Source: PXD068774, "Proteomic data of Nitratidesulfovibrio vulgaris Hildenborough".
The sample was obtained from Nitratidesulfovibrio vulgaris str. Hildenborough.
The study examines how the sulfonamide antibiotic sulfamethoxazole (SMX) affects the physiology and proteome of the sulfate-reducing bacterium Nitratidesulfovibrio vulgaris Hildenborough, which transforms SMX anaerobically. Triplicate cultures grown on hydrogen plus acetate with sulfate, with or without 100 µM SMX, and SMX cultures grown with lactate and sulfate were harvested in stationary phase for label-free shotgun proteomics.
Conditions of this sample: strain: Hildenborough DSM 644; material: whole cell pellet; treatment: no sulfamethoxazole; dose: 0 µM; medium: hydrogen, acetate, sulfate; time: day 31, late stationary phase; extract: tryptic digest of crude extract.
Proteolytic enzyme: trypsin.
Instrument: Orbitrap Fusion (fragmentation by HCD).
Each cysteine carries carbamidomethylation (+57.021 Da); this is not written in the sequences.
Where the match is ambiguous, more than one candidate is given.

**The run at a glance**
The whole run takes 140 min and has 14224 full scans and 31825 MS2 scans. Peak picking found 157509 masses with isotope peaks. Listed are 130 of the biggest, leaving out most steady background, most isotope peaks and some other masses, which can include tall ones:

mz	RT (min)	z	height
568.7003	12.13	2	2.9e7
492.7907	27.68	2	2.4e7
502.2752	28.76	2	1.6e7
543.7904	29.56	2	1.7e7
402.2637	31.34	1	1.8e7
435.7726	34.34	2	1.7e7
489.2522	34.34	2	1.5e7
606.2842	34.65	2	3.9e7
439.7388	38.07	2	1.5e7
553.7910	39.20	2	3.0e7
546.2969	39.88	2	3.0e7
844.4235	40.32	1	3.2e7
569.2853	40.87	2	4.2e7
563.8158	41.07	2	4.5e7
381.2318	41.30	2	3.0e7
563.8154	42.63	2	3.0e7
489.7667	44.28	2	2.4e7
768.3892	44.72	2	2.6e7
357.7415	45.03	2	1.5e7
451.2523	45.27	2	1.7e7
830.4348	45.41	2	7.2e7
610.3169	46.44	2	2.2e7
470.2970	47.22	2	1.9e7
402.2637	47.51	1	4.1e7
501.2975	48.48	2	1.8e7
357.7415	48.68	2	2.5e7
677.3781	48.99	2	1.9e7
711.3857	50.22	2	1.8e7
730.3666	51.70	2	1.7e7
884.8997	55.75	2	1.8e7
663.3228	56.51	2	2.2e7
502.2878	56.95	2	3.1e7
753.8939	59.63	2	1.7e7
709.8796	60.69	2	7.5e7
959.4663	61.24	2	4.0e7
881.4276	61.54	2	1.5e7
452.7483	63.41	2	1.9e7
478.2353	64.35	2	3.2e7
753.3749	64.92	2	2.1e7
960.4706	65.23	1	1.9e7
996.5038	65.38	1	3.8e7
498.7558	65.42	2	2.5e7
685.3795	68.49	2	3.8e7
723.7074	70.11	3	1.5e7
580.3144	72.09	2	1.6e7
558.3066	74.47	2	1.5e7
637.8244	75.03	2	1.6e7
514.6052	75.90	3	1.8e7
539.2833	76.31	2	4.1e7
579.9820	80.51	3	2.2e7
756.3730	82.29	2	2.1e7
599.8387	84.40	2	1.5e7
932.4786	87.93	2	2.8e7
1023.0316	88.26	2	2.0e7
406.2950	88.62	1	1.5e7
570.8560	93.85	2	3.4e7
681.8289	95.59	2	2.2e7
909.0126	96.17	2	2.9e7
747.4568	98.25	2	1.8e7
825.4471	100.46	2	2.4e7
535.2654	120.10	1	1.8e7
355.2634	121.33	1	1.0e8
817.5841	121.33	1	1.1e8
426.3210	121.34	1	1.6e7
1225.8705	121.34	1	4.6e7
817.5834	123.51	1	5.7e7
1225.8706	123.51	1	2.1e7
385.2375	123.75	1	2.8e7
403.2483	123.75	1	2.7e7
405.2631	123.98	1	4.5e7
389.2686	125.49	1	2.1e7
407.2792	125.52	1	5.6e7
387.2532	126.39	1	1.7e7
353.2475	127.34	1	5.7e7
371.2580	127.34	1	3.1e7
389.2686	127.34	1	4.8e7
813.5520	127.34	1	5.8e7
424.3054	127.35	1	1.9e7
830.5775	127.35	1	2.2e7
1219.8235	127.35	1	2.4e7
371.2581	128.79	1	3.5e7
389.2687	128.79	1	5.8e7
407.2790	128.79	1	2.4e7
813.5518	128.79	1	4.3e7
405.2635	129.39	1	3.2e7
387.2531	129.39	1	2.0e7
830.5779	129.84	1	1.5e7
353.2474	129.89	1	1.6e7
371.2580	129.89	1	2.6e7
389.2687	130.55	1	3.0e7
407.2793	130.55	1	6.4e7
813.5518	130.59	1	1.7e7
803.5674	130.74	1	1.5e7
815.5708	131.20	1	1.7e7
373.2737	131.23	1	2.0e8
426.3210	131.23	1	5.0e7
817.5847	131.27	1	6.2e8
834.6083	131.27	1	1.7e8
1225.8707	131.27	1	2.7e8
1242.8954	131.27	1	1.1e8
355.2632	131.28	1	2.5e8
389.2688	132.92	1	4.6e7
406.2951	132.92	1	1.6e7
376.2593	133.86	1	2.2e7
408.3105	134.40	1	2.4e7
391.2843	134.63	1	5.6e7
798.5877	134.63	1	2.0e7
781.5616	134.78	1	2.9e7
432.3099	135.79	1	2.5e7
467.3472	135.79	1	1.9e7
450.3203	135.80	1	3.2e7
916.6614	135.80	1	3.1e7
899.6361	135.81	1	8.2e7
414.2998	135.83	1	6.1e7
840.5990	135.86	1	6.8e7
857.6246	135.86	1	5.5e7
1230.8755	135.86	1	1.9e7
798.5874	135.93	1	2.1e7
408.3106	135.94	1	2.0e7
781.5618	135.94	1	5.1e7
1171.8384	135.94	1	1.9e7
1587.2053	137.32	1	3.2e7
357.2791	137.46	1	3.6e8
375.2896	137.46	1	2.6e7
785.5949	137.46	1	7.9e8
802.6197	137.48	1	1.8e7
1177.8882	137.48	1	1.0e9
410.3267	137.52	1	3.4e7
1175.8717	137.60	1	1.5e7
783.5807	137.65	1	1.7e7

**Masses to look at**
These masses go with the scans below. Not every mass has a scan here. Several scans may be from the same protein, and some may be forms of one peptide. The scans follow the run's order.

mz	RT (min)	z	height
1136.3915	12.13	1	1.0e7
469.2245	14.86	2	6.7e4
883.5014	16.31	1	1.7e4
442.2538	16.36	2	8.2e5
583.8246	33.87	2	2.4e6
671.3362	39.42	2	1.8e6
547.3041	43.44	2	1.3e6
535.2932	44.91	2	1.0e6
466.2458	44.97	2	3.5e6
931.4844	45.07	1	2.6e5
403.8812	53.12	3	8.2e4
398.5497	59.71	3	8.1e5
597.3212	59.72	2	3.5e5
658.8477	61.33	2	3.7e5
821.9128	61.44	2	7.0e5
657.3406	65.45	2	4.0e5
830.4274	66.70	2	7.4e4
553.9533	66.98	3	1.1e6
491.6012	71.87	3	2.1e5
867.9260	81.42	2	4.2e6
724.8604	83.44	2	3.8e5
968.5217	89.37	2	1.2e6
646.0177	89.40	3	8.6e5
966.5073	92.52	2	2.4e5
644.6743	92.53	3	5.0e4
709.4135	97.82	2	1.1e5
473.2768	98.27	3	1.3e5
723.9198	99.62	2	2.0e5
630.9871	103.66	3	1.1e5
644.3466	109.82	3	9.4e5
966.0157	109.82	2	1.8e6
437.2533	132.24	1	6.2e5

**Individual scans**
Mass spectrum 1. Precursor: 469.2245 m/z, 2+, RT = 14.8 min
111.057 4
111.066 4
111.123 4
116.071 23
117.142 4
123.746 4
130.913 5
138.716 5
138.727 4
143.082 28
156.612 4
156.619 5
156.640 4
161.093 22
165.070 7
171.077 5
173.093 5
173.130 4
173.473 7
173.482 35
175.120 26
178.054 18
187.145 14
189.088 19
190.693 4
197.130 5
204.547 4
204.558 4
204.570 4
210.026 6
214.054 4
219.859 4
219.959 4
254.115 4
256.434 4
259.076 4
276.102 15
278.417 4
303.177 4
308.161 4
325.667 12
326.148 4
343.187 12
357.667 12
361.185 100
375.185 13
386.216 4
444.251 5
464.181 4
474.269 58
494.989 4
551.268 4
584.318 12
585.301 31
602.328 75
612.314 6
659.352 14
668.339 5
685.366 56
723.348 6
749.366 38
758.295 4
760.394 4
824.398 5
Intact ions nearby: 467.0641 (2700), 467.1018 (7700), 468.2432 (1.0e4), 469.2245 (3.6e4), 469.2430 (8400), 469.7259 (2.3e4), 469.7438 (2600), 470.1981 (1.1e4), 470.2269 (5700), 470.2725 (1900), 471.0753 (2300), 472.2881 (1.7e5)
Potential peptides:
1. STM(ox)QIGER, probability 99%
From: Lipoprotein, putative (DVU_0761, Q72E18)
Labelled peaks: 161.093 a(2); 171.077 b(2)-H2O; 175.120 y(1); 189.088 b(2); 276.102 internal M(ox)Q; 343.187 y(6)-CH4SO++; 361.185 y(3); 375.185 y(6)++; 464.181 b(4); 474.269 y(4); 584.318 y(5)-H2O; 585.301 y(5)-NH3; 602.328 y(5); 685.366 y(6)-CH4SO; 749.366 y(6)

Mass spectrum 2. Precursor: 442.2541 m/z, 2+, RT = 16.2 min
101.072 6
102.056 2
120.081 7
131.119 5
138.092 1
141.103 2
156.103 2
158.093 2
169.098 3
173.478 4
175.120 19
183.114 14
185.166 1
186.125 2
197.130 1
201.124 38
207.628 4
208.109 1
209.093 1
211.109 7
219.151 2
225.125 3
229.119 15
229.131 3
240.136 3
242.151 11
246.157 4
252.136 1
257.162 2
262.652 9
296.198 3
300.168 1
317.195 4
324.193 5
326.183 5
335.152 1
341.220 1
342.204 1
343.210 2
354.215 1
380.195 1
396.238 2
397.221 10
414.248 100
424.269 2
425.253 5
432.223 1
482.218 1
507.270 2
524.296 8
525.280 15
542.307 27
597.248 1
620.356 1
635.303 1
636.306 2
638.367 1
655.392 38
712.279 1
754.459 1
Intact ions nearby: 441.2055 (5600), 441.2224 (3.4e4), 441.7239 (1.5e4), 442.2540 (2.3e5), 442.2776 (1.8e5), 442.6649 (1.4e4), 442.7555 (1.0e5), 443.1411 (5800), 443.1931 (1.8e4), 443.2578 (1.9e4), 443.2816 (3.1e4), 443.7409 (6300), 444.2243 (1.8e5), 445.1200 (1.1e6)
Potential peptides:
1. EVIQPAAR, probability 99%
From: Lipoprotein, putative (DVU_0761, Q72E18)
Labelled peaks: 101.072 immonium Q; 102.056 a(1); 141.103 internal PA-CO; 158.093 y(1)-NH3; 169.098 internal PA; 175.120 y(1); 201.124 a(2); 207.628 y(4)++; 211.109 b(2)-H2O; 229.119 b(2); 229.131 y(2)-NH3; 240.136 internal PAA; 242.151 internal IQ; 246.157 y(2); 300.168 y(3)-NH3; 317.195 y(3); 324.193 b(3)-H2O; 341.220 internal VIQ; 342.204 b(3); 396.238 y(4)-H2O; 397.221 y(4)-NH3; 414.248 y(4); 525.280 y(5)-NH3; 542.307 y(5); 638.367 y(6)-NH3; 655.392 y(6); 754.459 y(7)

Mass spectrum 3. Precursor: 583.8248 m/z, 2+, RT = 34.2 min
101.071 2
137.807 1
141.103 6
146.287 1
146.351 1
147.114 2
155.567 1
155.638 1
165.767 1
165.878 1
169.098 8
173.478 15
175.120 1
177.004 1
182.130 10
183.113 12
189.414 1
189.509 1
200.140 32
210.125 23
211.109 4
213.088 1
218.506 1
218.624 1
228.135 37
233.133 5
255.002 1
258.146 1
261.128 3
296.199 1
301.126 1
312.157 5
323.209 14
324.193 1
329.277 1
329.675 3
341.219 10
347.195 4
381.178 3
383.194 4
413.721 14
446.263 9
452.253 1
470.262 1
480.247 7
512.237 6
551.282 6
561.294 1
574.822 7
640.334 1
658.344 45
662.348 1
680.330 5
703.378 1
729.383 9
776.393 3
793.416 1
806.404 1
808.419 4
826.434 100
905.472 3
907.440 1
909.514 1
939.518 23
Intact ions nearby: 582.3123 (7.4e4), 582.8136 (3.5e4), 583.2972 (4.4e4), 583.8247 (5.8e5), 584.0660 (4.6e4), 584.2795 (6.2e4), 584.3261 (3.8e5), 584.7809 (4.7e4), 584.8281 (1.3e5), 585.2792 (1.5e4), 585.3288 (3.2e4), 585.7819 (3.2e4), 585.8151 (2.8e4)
Potential peptides:
1. QVIPAPDVAEK, probability 99%
From: Lipoprotein, putative (DVU_0761, Q72E18)
Labelled peaks: 101.071 a(1); 141.103 internal PA-CO; 147.114 y(1); 169.098 internal PA; 200.140 a(2); 210.125 b(2)-H2O; 211.109 b(2)-NH3; 213.088 internal PD; 228.135 b(2); 258.146 y(2)-H2O; 312.157 internal PDV; 323.209 b(3)-H2O; 324.193 b(3)-NH3; 329.675 y(6)++; 341.219 b(3); 347.195 y(3); 381.178 internal PAPD; 383.194 internal APDV; 413.721 y(8)++; 446.263 y(4); 470.262 y(9)++; 480.247 internal PAPDV; 512.237 internal PDVAE; 551.282 internal PAPDVA; 561.294 y(5); 574.822 parent-H2O++; 640.334 y(6)-H2O; 658.344 y(6); 703.378 b(7)-H2O; 729.383 y(7); 808.419 y(8)-H2O; 826.434 y(8); 939.518 y(9)

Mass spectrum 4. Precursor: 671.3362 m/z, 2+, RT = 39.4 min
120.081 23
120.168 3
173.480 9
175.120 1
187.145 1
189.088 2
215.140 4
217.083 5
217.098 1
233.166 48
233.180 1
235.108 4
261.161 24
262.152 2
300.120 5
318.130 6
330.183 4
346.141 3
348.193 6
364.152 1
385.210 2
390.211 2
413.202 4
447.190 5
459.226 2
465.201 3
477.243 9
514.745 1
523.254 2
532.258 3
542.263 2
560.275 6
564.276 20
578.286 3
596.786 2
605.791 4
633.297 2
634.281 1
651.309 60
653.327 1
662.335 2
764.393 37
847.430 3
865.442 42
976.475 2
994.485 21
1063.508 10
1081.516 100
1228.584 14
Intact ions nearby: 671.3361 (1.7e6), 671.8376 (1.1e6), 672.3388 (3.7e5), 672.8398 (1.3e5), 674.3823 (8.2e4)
Potential peptides:
1. IFSETLSSSQSR, probability 99%
From: Lipoprotein, putative (DVU_0761, Q72E18)
Labelled peaks: 120.081 immonium F; 175.120 y(1); 187.145 internal TL-CO; 189.088 internal SE-CO; 215.140 internal TL; 217.083 internal SE; 217.098 internal FS-H2O; 233.166 a(2); 235.108 internal FS; 261.161 b(2); 262.152 y(2); 300.120 internal SET-H2O; 318.130 internal SET; 330.183 b(3)-H2O; 346.141 internal FSE-H2O; 348.193 b(3); 364.152 internal FSE; 390.211 y(3); 459.226 b(4)-H2O; 465.201 internal FSET; 532.258 y(10)-H2O++; 560.275 b(5)-H2O; 564.276 y(5); 578.286 b(5); 605.791 y(11)-H2O++; 633.297 y(6)-H2O; 634.281 y(6)-NH3; 651.309 y(6); 662.335 parent-H2O++; 764.393 y(7); 847.430 b(8)-H2O; 865.442 b(8); 976.475 y(9)-H2O; 994.485 y(9); 1063.508 b(10)-NH3; 1081.516 y(10); 1228.584 y(11)

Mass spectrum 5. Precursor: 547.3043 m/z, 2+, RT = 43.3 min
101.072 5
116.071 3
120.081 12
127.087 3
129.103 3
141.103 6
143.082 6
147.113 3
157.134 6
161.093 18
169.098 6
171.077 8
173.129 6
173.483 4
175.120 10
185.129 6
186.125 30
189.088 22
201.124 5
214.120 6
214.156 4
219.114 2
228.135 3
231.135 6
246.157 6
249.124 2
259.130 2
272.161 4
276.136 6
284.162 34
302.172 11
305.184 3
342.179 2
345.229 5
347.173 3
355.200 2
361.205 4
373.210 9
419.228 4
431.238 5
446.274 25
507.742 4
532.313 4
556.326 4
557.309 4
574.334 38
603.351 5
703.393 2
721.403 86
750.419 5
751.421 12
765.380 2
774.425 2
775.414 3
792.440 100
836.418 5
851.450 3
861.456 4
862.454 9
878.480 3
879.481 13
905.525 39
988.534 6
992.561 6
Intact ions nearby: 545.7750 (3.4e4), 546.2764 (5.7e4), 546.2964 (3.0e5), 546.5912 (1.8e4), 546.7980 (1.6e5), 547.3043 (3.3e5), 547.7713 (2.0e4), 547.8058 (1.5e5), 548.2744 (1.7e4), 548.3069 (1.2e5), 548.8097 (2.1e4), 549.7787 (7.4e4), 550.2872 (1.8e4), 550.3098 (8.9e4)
Potential peptides:
1. TSLAFQTVAR, probability 99%
From: ATPase domain protein (DVU_1109, Q72D22)
Labelled peaks: 101.072 immonium Q; 120.081 immonium F; 157.134 internal LA-CO; 161.093 a(2); 171.077 b(2)-H2O; 173.129 internal SL-CO; 175.120 y(1); 185.129 internal LA; 189.088 b(2); 201.124 internal SL; 219.114 internal AF; 246.157 y(2); 272.161 internal SLA; 276.136 internal FQ; 284.162 b(3)-H2O; 302.172 b(3); 345.229 y(3); 347.173 internal AFQ; 355.200 b(4)-H2O; 361.205 y(6)++; 373.210 b(4); 446.274 y(4); 556.326 y(5)-H2O; 557.309 y(5)-NH3; 574.334 y(5); 703.393 y(6)-H2O; 721.403 y(6); 774.425 y(7)-H2O; 775.414 y(7)-NH3; 792.440 y(7); 905.525 y(8); 992.561 y(9)
Probably co-isolated: NVQFALNSAK [z=2] - 147.113 y(1); 214.120 b(2); 305.184 y(3); 342.179 b(3); 419.228 y(4); 532.313 y(5); 603.351 y(6); 750.419 y(7); 878.480 y(8)

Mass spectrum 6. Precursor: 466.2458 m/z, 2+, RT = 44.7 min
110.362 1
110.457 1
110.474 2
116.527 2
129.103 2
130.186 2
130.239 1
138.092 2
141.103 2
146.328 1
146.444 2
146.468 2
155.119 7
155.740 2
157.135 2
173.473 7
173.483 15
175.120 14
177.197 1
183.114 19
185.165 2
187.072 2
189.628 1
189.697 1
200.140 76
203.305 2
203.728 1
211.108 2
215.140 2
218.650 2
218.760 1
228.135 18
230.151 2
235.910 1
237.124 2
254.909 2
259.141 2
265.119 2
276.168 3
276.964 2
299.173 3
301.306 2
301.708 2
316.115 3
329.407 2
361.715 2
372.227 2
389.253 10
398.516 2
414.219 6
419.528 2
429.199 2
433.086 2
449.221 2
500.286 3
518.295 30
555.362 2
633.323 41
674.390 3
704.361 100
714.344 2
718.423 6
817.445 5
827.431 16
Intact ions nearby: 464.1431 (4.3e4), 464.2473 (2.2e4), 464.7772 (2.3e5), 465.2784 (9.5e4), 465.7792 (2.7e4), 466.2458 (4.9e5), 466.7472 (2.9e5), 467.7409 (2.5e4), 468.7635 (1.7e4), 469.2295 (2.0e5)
Potential peptides:
1. NLADELTR, probability 99%
From: Lipoprotein, putative (DVU_0761, Q72E18)
Labelled peaks: 175.120 y(1); 187.072 internal AD; 200.140 a(2); 211.108 b(2)-NH3; 215.140 internal LT; 228.135 b(2); 259.141 y(2)-NH3; 276.168 y(2); 299.173 b(3); 316.115 internal ADE; 372.227 y(3)-NH3; 389.253 y(3); 429.199 internal LADE; 500.286 y(4)-H2O; 518.295 y(4); 633.323 y(5); 704.361 y(6); 817.445 y(7)

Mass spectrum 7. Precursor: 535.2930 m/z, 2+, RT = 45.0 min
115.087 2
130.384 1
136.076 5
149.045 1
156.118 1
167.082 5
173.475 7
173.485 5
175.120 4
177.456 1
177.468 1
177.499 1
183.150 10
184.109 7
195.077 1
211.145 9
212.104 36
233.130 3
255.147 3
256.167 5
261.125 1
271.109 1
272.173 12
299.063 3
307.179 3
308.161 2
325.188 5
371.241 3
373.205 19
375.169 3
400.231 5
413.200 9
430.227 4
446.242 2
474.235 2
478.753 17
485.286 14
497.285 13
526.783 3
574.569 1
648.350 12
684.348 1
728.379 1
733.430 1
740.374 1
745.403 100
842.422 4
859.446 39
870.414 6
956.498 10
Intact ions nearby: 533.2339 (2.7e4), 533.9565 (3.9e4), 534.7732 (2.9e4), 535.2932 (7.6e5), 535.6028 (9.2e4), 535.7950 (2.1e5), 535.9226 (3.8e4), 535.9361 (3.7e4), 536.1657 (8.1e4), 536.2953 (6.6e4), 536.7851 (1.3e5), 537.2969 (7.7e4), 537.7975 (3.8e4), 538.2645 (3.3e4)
Potential peptides:
1. LPNPYNVPR, probability 99%
From: ATPase domain protein (DVU_1109, Q72D22)
Labelled peaks: 136.076 immonium Y; 175.120 y(1); 183.150 a(2); 184.109 internal PN-CO; 211.145 b(2); 212.104 internal PN; 233.130 internal PY-CO; 255.147 y(2)-NH3; 261.125 internal PY; 272.173 y(2); 307.179 b(3)-H2O; 308.161 b(3)-NH3; 325.188 b(3); 371.241 y(3); 373.205 y(6)++; 375.169 internal NPY; 430.227 y(7)++; 474.235 internal PYNV; 478.753 y(8)++; 485.286 y(4); 526.783 parent-NH3++; 648.350 y(5); 728.379 y(6)-NH3; 745.403 y(6); 842.422 y(7)-NH3; 859.446 y(7); 956.498 y(8)

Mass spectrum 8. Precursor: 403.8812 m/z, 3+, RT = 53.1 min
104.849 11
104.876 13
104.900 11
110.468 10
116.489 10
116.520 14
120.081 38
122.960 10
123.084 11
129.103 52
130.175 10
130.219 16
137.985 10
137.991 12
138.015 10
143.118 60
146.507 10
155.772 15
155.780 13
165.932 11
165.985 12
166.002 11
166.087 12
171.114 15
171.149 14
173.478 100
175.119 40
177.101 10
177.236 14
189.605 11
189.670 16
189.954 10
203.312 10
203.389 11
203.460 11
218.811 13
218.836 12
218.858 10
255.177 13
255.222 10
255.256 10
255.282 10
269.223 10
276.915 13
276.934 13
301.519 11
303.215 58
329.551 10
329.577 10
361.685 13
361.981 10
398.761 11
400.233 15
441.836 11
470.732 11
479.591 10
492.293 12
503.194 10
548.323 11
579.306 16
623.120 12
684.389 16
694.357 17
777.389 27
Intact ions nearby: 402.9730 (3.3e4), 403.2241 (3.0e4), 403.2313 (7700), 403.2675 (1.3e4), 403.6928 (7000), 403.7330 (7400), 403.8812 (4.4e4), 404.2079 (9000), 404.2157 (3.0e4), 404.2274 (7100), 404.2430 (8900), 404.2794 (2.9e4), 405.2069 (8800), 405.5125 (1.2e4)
Potential peptides:
1. VAVVM(ox)FEDKR, probability 95%
From: Lipoprotein, putative (DVU_0761, Q72E18)
Labelled peaks: 120.081 immonium F; 143.118 a(2); 171.114 b(2); 175.119 y(1); 303.215 y(2); 400.233 y(3)-H2O; 470.732 y(7)++; 694.357 y(5); 777.389 y(6)-CH4SO

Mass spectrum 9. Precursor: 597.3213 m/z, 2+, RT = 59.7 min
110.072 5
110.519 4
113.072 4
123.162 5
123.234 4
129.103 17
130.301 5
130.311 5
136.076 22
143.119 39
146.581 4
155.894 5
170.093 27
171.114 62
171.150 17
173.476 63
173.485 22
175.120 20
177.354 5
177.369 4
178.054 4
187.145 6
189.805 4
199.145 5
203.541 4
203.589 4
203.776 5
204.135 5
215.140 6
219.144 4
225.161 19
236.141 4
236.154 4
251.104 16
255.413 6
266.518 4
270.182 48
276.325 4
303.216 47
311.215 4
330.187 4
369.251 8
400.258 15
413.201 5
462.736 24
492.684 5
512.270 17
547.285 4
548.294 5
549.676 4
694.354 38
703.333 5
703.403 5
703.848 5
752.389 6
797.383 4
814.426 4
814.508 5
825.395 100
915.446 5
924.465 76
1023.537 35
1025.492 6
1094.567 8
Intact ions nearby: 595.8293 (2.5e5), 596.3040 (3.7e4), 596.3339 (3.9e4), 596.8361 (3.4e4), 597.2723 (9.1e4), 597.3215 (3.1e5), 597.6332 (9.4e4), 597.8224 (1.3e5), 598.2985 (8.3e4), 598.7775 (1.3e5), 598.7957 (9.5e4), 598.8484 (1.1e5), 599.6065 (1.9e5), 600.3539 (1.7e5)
Compared with scan 8, this peptide measures about 15.99 Da lighter. The peaks in common include scan 8's b(2), y(1), y(2) and y(5). Shifted by that mass, divided by the ion's charge: that scan's y(7)++ to 462.736.
Potential peptides:
1. VAVVMFEDKR, probability 99%
From: Lipoprotein, putative (DVU_0761, Q72E18)
Labelled peaks: 143.119 a(2); 171.114 b(2); 171.150 internal VV-CO; 175.120 y(1); 199.145 internal VV; 270.182 b(3); 303.216 y(2); 330.187 internal VVM; 369.251 b(4); 413.201 y(6)++; 462.736 y(7)++; 512.270 y(8)++; 547.285 y(4); 694.354 y(5); 825.395 y(6); 924.465 y(7); 1023.537 y(8); 1094.567 y(9)

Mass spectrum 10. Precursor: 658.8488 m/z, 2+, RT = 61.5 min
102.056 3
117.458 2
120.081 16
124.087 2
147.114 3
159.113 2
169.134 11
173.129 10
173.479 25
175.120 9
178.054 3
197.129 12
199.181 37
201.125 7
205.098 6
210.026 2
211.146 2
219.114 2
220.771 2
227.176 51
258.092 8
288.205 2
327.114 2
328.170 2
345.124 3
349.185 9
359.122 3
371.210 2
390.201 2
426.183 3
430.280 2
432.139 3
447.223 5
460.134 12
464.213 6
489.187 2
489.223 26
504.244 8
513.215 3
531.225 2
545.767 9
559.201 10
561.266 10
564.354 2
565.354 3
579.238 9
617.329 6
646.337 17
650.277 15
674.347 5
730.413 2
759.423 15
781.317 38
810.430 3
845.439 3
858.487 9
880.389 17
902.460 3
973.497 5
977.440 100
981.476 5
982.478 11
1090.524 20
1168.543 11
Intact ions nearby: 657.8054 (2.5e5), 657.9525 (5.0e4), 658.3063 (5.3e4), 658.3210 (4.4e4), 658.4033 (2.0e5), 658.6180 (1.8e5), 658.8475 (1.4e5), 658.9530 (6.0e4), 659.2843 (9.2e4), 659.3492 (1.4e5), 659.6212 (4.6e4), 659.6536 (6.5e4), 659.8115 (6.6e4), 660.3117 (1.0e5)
Potential peptides:
1. IILPVMADDSSR, probability 99%
From: ATPase domain protein (DVU_1109, Q72D22)
Labelled peaks: 169.134 internal PV-CO; 175.120 y(1); 197.129 internal PV; 199.181 a(2); 211.146 internal LP; 227.176 b(2); 328.170 internal PVM; 349.185 y(3); 464.213 y(4); 489.223 y(9)++; 545.767 y(10)++; 579.238 y(5); 650.277 y(6); 781.317 y(7); 880.389 y(8); 977.440 y(9); 1090.524 y(10)

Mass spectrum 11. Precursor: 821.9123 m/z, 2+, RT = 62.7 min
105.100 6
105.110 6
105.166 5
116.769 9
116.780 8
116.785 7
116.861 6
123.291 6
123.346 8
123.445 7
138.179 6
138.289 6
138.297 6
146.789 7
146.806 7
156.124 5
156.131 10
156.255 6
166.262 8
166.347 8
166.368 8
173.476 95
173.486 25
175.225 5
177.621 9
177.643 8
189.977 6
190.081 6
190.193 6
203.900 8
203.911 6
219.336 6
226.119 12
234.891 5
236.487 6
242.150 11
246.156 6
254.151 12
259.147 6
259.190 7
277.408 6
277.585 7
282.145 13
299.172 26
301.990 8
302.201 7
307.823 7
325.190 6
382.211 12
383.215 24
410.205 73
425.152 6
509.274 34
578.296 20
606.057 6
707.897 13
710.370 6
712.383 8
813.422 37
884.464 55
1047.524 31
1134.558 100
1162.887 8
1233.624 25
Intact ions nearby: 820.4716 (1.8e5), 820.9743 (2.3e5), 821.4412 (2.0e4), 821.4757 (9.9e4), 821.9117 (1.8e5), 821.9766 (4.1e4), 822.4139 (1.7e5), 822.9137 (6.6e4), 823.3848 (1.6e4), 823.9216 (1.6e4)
Potential peptides:
1. (pyro)-QGLQVSYATTLDHAR, probability 99%
From: Lipoprotein, putative (DVU_0761, Q72E18)
Labelled peaks: 242.150 internal LQ; 246.156 y(2); 254.151 a(3); 282.145 b(3); 299.172 internal GLQ; 382.211 a(4); 383.215 y(3); 410.205 b(4); 509.274 b(5); 578.296 b(6)-H2O; 813.422 y(7); 884.464 y(8); 1047.524 y(9); 1134.558 y(10); 1233.624 y(11)

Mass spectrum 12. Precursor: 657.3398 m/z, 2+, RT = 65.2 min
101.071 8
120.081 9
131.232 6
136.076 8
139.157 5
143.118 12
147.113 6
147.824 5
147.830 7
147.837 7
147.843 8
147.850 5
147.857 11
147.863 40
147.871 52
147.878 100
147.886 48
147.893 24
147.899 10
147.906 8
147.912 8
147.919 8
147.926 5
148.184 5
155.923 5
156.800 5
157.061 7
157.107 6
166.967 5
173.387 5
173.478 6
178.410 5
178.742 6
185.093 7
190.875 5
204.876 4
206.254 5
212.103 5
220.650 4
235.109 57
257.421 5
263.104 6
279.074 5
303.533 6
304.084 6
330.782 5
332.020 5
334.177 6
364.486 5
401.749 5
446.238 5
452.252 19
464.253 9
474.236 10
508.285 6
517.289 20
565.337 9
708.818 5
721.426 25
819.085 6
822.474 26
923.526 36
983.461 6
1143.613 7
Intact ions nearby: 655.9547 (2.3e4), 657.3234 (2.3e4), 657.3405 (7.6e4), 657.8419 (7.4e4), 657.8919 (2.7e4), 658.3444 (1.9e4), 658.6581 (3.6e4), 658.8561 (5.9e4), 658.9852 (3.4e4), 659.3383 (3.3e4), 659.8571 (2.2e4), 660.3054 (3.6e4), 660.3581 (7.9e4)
Potential peptides:
1. DFQTTGVISFAK, probability 99%
From: ATPase domain protein (DVU_1109, Q72D22)
Labelled peaks: 101.071 immonium Q; 120.081 immonium F; 147.113 y(1); 235.109 a(2); 263.104 b(2); 452.252 y(4); 517.289 y(10)-H2O++; 565.337 y(5); 721.426 y(7); 822.474 y(8); 923.526 y(9)

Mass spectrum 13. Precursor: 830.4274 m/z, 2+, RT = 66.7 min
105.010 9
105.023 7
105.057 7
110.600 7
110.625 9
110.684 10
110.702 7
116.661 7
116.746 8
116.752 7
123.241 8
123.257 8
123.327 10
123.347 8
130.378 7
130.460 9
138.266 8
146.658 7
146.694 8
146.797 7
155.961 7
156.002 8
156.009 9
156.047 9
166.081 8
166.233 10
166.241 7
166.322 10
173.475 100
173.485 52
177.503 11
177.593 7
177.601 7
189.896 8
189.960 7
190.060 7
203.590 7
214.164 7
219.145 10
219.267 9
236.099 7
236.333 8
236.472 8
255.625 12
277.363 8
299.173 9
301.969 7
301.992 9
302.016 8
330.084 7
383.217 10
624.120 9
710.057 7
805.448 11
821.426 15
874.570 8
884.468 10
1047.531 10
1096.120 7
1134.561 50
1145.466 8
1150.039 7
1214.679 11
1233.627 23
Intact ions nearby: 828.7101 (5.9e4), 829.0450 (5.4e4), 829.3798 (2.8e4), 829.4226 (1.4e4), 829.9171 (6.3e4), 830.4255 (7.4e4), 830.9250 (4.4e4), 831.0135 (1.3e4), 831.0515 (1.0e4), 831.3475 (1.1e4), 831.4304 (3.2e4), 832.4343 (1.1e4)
Against scan 11, the neutral mass is about 17.03 Da heavier. Recurring here: that scan's y(3), y(8), y(9), y(10) and y(11). Moved by the same mass: scan 11's b(3) to 299.173.
Potential peptides:
1. QGLQVSYATTLDHAR, probability 90%
From: Lipoprotein, putative (DVU_0761, Q72E18)
Labelled peaks: 299.173 b(3); 383.217 y(3); 821.426 parent-H2O++; 884.468 y(8); 1047.531 y(9); 1134.561 y(10); 1233.627 y(11)

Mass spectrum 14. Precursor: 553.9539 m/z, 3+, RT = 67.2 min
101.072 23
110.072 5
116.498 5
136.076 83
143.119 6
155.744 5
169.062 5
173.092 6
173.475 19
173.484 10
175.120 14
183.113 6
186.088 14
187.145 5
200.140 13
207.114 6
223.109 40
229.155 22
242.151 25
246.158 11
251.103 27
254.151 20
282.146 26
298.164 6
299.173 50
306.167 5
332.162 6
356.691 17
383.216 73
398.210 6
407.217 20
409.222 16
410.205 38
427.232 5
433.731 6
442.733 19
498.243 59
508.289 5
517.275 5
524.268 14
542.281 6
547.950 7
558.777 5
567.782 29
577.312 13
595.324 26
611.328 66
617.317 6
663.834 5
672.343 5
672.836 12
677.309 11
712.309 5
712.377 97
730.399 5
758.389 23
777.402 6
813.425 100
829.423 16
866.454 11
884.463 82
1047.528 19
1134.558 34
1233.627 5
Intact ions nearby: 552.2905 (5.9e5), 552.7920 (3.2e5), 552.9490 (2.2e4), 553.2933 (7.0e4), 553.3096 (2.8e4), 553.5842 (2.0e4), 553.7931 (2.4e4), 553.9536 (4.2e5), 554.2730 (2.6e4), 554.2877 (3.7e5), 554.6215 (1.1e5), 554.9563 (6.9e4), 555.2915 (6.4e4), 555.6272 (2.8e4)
Same neutral mass as scan 13, in a different charge state. Shared peaks include that scan's b(3), y(3), y(8), y(9), y(10) and y(11).
Potential peptides:
1. QGLQVSYATTLDHAR, probability 99%
From: Lipoprotein, putative (DVU_0761, Q72E18)
Labelled peaks: 101.072 a(1); 110.072 immonium H; 136.076 immonium Y; 169.062 b(2)-NH3; 173.092 internal AT; 175.120 y(1); 186.088 b(2); 223.109 internal SY-CO; 242.151 internal LQ; 246.158 y(2); 251.103 internal SY; 282.146 b(3)-NH3; 299.173 b(3); 306.167 y(5)++; 356.691 y(6)++; 383.216 y(3); 398.210 y(7)-H2O++; 407.217 y(7)++; 409.222 b(4)-H2O; 410.205 b(4)-NH3; 427.232 b(4); 433.731 y(8)-H2O++; 442.733 y(8)++; 498.243 y(4); 508.289 b(5)-H2O; 524.268 y(9)++; 547.950 parent-H2O+++; 558.777 y(10)-H2O++; 567.782 y(10)++; 595.324 b(6)-H2O; 611.328 y(5); 617.317 y(11)++; 672.343 y(12)-H2O++; 672.836 y(12)-NH3++; 712.377 y(6); 758.389 b(7)-H2O; 813.425 y(7); 829.423 b(8)-H2O; 866.454 y(8)-H2O; 884.463 y(8); 1047.528 y(9); 1134.558 y(10); 1233.627 y(11)

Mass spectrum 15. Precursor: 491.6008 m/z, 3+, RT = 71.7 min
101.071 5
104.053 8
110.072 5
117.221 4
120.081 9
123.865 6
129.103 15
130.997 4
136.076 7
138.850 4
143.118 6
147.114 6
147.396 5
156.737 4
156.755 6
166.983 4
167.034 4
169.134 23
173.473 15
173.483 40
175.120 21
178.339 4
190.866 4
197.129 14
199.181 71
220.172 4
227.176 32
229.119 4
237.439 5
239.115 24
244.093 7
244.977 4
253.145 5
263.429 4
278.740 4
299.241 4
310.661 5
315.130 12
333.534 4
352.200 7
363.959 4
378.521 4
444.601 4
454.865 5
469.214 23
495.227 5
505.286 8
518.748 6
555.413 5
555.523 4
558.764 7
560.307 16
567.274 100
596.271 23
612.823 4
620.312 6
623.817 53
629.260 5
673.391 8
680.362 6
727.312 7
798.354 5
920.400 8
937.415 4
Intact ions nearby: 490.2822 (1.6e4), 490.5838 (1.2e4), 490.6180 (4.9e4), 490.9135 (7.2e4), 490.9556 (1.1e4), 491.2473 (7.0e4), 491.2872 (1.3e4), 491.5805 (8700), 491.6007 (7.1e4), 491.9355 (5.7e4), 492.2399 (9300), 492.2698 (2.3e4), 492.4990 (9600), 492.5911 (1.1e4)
Relative to scan 10, the neutral mass is about 156.10 Da heavier. Shared peaks include scan 10's b(2) and y(1). Moved by the same mass, divided by the ion's charge: that scan's y(3) to 505.286 (y(4) here), y(4) to 620.312 (y(5) here), y(7) to 937.415 (y(8) here), y(9)++ to 567.274 (y(10)++ here), y(10)++ to 623.817 (y(11)++ here).
Potential peptides:
1. IILPVMADDSSRR, probability 99%
From: ATPase domain protein (DVU_1109, Q72D22)
Labelled peaks: 104.053 immonium M; 169.134 internal PV-CO; 175.120 y(1); 197.129 internal PV; 199.181 a(2); 227.176 b(2); 253.145 y(4)++; 310.661 y(5)++; 378.521 y(10)+++; 469.214 y(8)++; 505.286 y(4); 518.748 y(9)++; 558.764 y(10)-NH3++; 567.274 y(10)++; 620.312 y(5); 623.817 y(11)++; 629.260 internal PVMADD; 680.362 y(12)++; 920.400 y(8)-NH3; 937.415 y(8)
Probably co-isolated: THIEDMALDQAVK [z=3] - 147.114 y(1); 239.115 b(2); 352.200 b(3); 560.307 y(5); 596.271 b(5); 673.391 y(6); 727.312 b(6)

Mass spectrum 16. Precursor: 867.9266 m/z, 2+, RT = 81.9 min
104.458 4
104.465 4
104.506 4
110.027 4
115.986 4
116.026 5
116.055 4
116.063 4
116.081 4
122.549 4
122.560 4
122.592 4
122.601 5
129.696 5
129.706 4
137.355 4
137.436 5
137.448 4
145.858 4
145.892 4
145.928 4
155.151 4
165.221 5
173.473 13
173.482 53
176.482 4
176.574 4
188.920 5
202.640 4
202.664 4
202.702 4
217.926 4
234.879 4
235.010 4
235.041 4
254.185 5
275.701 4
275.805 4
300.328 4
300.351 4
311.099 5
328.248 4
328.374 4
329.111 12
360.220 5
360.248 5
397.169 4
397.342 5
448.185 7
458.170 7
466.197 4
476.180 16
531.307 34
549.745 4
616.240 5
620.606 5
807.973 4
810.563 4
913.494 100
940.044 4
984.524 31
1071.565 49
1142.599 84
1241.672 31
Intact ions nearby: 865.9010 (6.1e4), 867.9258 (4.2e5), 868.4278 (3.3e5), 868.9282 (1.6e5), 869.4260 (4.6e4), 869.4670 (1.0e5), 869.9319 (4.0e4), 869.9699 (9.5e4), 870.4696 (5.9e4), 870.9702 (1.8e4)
Potential peptides:
1. DGSSFVASAPVADWVAR, probability 90%
From: Lipoprotein, putative (DVU_0761, Q72E18)
Labelled peaks: 329.111 b(4)-H2O; 476.180 b(5)-H2O; 531.307 y(4); 913.494 y(8); 984.524 y(9); 1071.565 y(10); 1142.599 y(11); 1241.672 y(12)

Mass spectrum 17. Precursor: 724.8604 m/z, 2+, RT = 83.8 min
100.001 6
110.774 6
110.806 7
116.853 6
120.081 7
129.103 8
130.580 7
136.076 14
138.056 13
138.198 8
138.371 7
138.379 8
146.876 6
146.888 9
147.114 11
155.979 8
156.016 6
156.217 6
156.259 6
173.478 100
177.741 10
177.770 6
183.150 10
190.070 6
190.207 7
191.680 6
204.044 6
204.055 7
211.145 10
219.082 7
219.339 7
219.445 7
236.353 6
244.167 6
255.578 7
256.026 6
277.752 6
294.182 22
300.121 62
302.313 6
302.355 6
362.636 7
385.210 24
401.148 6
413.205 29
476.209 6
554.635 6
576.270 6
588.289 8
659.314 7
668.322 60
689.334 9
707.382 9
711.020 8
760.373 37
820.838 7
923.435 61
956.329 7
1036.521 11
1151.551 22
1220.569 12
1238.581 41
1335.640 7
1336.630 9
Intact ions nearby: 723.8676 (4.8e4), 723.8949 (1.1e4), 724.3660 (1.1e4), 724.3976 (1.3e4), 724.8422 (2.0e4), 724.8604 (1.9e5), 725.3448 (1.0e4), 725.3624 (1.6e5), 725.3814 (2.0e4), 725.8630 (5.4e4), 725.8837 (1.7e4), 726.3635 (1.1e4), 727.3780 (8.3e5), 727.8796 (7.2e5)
Potential peptides:
1. IPSDIYATYMFK, probability 99%
From: ATPase domain protein (DVU_1109, Q72D22)
Labelled peaks: 120.081 immonium F; 129.103 y(1)-H2O; 136.076 immonium Y; 147.114 y(1); 183.150 a(2); 211.145 b(2); 294.182 y(2); 300.121 internal PSD; 385.210 a(4); 413.205 b(4); 576.270 y(9)++; 588.289 y(4); 659.314 y(11)-H2O++; 668.322 y(11)++; 689.334 y(5); 923.435 y(7); 1036.521 y(8); 1151.551 y(9); 1220.569 y(10)-H2O; 1238.581 y(10); 1335.640 y(11)

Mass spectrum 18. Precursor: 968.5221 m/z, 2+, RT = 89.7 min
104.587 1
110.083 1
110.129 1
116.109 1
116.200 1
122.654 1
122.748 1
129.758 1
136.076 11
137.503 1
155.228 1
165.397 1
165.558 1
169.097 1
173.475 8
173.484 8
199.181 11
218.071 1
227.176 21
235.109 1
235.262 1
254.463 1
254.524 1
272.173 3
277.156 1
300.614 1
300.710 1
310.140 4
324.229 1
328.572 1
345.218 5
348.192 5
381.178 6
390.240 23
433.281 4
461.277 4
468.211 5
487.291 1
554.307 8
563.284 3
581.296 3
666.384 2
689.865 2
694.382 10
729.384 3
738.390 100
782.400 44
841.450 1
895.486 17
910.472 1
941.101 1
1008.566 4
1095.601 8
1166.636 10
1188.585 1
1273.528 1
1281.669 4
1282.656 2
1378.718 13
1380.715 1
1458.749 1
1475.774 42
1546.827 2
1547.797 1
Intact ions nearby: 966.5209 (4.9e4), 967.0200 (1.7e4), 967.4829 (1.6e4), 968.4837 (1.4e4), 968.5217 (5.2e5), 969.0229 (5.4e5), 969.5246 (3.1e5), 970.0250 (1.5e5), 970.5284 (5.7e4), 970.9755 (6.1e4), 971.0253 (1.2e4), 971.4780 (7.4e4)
Potential peptides:
1. LLYAPPDASILPMPNAPR, probability 99%
From: Lipoprotein, putative (DVU_0761, Q72E18)
Labelled peaks: 136.076 immonium Y; 169.097 internal AP; 199.181 a(2); 227.176 b(2); 235.109 internal YA; 272.173 y(2); 277.156 internal LY; 310.140 internal PPD; 324.229 internal ILP; 348.192 internal LYA; 381.178 internal APPD; 390.240 b(3); 433.281 a(4); 461.277 b(4); 468.211 internal PPDAS; 554.307 y(5); 581.296 internal PPDASI; 689.865 y(13)++; 729.384 y(14)-H2O++; 738.390 y(14)++; 782.400 y(7); 841.450 b(8); 895.486 y(8); 910.472 b(9)-H2O; 1008.566 y(9); 1095.601 y(10); 1166.636 y(11); 1281.669 y(12); 1378.718 y(13); 1458.749 y(14)-NH3; 1475.774 y(14)

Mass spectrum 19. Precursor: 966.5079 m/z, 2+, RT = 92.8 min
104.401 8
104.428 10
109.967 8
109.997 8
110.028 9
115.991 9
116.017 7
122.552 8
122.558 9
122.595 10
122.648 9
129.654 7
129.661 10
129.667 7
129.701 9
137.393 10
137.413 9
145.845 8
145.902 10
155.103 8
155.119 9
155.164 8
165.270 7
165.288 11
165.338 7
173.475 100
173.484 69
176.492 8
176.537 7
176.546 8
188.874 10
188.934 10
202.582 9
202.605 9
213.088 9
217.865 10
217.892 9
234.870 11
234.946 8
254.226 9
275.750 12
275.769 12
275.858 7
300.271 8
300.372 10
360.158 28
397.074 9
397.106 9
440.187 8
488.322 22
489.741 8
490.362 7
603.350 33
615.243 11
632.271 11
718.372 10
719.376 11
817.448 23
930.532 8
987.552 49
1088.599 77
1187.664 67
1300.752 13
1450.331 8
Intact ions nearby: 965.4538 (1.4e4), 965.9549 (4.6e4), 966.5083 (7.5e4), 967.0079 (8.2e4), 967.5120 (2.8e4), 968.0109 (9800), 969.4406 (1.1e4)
Potential peptides:
1. TGNPDFIVTGIVN(deam)DVTLR, probability 99%
From: Lipoprotein, putative (DVU_0761, Q72E18)
Labelled peaks: 360.158 internal PDF; 488.322 y(4); 603.350 y(5); 615.243 b(6)-NH3; 632.271 b(6); 718.372 y(6); 817.448 y(7); 930.532 y(8); 987.552 y(9); 1088.599 y(10); 1187.664 y(11); 1300.752 y(12)

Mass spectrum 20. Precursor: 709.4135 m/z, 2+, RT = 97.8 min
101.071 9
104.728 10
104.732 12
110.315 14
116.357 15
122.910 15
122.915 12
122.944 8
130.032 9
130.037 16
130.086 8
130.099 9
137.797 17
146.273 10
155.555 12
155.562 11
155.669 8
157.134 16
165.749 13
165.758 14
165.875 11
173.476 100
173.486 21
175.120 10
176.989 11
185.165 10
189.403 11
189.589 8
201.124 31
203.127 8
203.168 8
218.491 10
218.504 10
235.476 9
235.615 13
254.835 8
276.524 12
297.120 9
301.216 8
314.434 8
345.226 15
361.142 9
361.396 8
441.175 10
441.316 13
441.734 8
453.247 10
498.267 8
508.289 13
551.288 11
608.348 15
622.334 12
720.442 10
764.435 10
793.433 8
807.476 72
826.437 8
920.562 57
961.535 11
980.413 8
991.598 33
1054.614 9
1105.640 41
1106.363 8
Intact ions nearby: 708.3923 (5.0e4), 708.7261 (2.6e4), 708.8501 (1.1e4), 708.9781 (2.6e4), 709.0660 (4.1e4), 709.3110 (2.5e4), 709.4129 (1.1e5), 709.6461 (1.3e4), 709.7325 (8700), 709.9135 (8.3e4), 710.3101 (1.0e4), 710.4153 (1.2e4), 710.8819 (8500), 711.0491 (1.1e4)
Potential peptides:
1. AIQNALSLVYGLR, probability 99%
From: ATPase domain protein (DVU_1109, Q72D22)
Labelled peaks: 101.071 immonium Q; 157.134 a(2); 175.120 y(1); 345.226 y(3); 498.267 b(5); 508.289 y(4); 608.348 y(11)-H2O++; 720.442 y(6); 807.476 y(7); 920.562 y(8); 991.598 y(9); 1105.640 y(10)

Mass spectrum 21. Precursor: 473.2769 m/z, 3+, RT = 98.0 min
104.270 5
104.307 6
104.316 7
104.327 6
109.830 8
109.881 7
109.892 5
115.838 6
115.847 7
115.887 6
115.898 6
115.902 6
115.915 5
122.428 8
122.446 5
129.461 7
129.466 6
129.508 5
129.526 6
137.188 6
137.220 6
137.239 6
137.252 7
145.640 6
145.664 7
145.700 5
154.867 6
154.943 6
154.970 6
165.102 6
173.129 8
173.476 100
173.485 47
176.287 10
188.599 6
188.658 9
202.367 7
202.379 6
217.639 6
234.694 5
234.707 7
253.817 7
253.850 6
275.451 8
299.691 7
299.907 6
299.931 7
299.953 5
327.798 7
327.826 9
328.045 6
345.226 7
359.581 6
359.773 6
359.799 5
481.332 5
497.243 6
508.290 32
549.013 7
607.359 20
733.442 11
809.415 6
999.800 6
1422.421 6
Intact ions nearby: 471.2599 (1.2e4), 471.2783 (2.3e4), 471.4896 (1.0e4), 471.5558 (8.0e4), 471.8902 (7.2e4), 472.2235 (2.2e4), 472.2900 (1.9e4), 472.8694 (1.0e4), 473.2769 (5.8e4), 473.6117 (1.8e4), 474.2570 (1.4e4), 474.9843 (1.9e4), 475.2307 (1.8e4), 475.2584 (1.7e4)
Potential peptides:
1. AIQNALSLVYGLR, probability 90%
From: ATPase domain protein (DVU_1109, Q72D22)
Labelled peaks: 345.226 y(3); 508.290 y(4); 607.359 y(5)

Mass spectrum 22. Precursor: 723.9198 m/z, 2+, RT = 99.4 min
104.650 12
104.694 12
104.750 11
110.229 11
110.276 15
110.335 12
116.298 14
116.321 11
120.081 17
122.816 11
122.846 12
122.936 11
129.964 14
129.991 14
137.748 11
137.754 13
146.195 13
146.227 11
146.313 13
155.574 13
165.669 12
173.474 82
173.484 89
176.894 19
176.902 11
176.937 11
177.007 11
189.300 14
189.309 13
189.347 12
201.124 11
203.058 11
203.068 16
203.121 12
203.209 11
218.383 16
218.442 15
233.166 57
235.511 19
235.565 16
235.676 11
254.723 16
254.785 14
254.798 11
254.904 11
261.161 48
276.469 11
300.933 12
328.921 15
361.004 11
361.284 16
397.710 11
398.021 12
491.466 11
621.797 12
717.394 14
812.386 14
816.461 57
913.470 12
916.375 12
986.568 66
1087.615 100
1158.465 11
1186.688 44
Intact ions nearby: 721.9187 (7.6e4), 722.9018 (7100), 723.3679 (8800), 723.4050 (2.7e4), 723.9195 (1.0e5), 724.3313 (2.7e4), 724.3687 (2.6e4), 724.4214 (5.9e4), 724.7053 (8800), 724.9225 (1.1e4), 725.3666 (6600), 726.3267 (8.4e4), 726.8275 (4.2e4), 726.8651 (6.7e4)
Potential peptides:
1. FIVTGIVNDVTLR, probability 90%
From: Lipoprotein, putative (DVU_0761, Q72E18)
Labelled peaks: 120.081 immonium F; 233.166 a(2); 261.161 b(2); 717.394 y(6); 816.461 y(7); 986.568 y(9); 1087.615 y(10); 1186.688 y(11)

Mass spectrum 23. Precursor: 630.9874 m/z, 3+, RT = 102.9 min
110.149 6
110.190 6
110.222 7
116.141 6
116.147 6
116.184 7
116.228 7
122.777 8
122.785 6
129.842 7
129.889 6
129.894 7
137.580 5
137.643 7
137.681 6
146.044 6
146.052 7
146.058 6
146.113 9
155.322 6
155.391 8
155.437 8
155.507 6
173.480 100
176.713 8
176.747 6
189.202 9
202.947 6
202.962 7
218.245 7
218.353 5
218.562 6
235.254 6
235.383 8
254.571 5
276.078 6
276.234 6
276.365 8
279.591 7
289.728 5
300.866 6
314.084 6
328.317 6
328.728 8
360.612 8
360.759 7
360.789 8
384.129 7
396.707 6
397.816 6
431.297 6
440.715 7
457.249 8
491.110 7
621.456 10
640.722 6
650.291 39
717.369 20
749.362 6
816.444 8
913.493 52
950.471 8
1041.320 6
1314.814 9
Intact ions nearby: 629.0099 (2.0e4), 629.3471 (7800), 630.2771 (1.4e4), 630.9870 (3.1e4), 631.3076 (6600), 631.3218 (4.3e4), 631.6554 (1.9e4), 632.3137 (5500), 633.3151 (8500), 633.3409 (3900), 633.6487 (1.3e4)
Potential peptides:
1. RDGSSFVASAPVADWVAR, probability 90%
From: Lipoprotein, putative (DVU_0761, Q72E18)
Labelled peaks: 457.249 y(8)++; 650.291 b(6); 717.369 y(6); 749.362 b(7); 816.444 y(7); 913.493 y(8)

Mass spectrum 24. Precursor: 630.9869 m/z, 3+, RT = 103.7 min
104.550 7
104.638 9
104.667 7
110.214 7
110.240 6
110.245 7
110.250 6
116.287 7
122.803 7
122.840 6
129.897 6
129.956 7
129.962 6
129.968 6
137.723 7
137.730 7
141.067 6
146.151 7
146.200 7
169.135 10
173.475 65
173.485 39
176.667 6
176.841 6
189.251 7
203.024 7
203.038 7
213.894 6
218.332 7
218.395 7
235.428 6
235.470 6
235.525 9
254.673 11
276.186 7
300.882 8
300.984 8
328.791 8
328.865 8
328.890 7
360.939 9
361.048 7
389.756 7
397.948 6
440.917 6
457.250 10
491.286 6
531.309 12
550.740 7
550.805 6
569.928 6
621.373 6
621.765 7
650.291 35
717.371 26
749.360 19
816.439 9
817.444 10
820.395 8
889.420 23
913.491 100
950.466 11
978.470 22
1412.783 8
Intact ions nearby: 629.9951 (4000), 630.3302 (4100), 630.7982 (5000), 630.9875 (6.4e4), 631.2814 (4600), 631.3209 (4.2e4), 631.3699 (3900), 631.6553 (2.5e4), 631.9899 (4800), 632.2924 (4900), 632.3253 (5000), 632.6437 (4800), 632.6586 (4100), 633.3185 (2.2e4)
The same precursor as scan 23. The peaks in common include scan 23's b(6), b(7), y(6), y(7), y(8) and y(8)++.
Potential peptides:
1. RDGSSFVASAPVADWVAR, probability 90%
From: Lipoprotein, putative (DVU_0761, Q72E18)
Labelled peaks: 457.250 y(8)++; 531.309 y(4); 650.291 b(6); 717.371 y(6); 749.360 b(7); 816.439 y(7); 817.444 y(7) M+1; 820.395 b(8); 889.420 b(9)-H2O; 913.491 y(8); 978.470 b(10)

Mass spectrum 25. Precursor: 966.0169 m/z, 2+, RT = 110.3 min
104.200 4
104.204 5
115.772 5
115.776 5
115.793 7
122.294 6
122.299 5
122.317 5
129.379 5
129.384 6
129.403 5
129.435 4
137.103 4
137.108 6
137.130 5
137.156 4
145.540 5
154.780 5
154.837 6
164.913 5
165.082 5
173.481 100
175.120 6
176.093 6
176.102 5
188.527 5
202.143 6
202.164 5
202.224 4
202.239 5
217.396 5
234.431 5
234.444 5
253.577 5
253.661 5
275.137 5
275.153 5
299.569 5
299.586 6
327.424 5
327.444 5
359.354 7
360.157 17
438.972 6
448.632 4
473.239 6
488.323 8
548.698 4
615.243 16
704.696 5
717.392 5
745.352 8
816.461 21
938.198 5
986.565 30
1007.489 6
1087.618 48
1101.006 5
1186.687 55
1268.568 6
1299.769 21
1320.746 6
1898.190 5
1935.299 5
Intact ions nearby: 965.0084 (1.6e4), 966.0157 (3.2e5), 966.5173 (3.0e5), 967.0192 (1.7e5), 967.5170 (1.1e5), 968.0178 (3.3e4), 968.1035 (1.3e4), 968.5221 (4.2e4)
Compared with scan 19, this peptide measures about 0.98 Da lighter. The peaks in common include that scan's y(4). Moved by the same mass: scan 19's y(6) to 717.392, y(7) to 816.461, y(9) to 986.565, y(10) to 1087.618, y(11) to 1186.687.
Potential peptides:
1. TGNPDFIVTGIVNDVTLR, probability 90%
From: Lipoprotein, putative (DVU_0761, Q72E18)
Labelled peaks: 175.120 y(1); 360.157 internal PDF; 473.239 internal PDFI; 488.323 y(4); 615.243 b(6)-NH3; 717.392 y(6); 745.352 b(7); 816.461 y(7); 986.565 y(9); 1087.618 y(10); 1186.687 y(11); 1299.769 y(12)

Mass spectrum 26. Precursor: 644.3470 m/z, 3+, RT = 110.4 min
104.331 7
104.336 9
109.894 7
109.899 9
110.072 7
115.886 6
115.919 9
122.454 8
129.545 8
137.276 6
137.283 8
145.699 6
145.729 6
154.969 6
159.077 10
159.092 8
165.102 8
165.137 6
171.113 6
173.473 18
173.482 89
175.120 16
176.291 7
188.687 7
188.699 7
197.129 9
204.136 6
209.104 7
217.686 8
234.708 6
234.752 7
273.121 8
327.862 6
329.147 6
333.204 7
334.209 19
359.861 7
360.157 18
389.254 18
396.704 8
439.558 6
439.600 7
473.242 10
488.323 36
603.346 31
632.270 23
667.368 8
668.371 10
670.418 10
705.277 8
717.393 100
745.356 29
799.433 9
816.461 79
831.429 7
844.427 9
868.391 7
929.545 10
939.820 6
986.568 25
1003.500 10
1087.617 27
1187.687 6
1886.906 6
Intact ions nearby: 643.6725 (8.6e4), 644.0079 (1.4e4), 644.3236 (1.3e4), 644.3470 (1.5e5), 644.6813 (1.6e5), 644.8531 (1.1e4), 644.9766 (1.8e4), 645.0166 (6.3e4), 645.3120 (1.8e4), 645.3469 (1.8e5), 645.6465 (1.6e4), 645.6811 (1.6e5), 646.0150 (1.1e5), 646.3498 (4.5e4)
The same neutral mass as scan 25, at another charge and at about the same time. Shared peaks include that scan's b(7), y(1), y(4), y(6), y(7), y(9) and y(10).
Potential peptides:
1. TGNPDFIVTGIVNDVTLR, probability 99%
From: Lipoprotein, putative (DVU_0761, Q72E18)
Labelled peaks: 159.077 b(2); 171.113 internal GI; 175.120 y(1); 273.121 b(3); 329.147 internal VND; 360.157 internal PDF; 389.254 y(3); 473.242 internal PDFI; 488.323 y(4); 603.346 y(5); 632.270 b(6); 717.393 y(6); 745.356 b(7); 799.433 y(7)-NH3; 816.461 y(7); 844.427 b(8); 929.545 y(8); 986.568 y(9); 1087.617 y(10)

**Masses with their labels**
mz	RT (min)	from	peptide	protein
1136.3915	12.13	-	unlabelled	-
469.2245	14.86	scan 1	STM(ox)QIGER	Lipoprotein, putative (Q72E18)
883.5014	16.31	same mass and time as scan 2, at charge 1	EVIQPAAR	Lipoprotein, putative (Q72E18)
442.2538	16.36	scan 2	EVIQPAAR	Lipoprotein, putative (Q72E18)
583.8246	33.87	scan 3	QVIPAPDVAEK	Lipoprotein, putative (Q72E18)
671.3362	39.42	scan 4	IFSETLSSSQSR	Lipoprotein, putative (Q72E18)
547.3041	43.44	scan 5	TSLAFQTVAR	ATPase domain protein (Q72D22)
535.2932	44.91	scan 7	LPNPYNVPR	ATPase domain protein (Q72D22)
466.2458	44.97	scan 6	NLADELTR	Lipoprotein, putative (Q72E18)
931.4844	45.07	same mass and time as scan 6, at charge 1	NLADELTR	Lipoprotein, putative (Q72E18)
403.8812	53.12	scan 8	VAVVM(ox)FEDKR	Lipoprotein, putative (Q72E18)
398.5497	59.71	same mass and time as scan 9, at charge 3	VAVVMFEDKR	Lipoprotein, putative (Q72E18)
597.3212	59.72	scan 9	VAVVMFEDKR	Lipoprotein, putative (Q72E18)
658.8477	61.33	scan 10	IILPVMADDSSR	ATPase domain protein (Q72D22)
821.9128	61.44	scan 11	(pyro)-QGLQVSYATTLDHAR	Lipoprotein, putative (Q72E18)
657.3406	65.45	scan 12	DFQTTGVISFAK	ATPase domain protein (Q72D22)
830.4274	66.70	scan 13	QGLQVSYATTLDHAR	Lipoprotein, putative (Q72E18)
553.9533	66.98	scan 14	QGLQVSYATTLDHAR	Lipoprotein, putative (Q72E18)
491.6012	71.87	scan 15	IILPVMADDSSRR	ATPase domain protein (Q72D22)
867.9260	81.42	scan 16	DGSSFVASAPVADWVAR	Lipoprotein, putative (Q72E18)
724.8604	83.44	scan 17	IPSDIYATYMFK	ATPase domain protein (Q72D22)
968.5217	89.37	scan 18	LLYAPPDASILPMPNAPR	Lipoprotein, putative (Q72E18)
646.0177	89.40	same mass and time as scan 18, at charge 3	LLYAPPDASILPMPNAPR	Lipoprotein, putative (Q72E18)
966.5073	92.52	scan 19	TGNPDFIVTGIVN(deam)DVTLR	Lipoprotein, putative (Q72E18)
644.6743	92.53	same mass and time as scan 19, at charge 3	TGNPDFIVTGIVN(deam)DVTLR	Lipoprotein, putative (Q72E18)
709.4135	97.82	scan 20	AIQNALSLVYGLR	ATPase domain protein (Q72D22)
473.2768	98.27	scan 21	AIQNALSLVYGLR	ATPase domain protein (Q72D22)
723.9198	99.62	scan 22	FIVTGIVNDVTLR	Lipoprotein, putative (Q72E18)
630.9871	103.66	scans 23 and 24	RDGSSFVASAPVADWVAR	Lipoprotein, putative (Q72E18)
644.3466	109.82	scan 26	TGNPDFIVTGIVNDVTLR	Lipoprotein, putative (Q72E18)
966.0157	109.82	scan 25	TGNPDFIVTGIVNDVTLR	Lipoprotein, putative (Q72E18)
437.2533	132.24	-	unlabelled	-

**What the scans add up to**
- Scans 1, 2, 3, 4, 6, 8, 9, 11, 13, 14, 16, 18, 19, 22, 23, 24, 25 and 26: 12 peptides of Lipoprotein, putative (DVU_0761, Q72E18). These scans cover residues 34-128, 152-174 and 182-189 of its 196 residues.
- Scans 5, 7, 10, 12, 15, 17, 20 and 21: 7 peptides of ATPase domain protein (DVU_1109, Q72D22). These scans cover residues 17-26, 83-91, 185-222 and 289-300 of its 340 residues.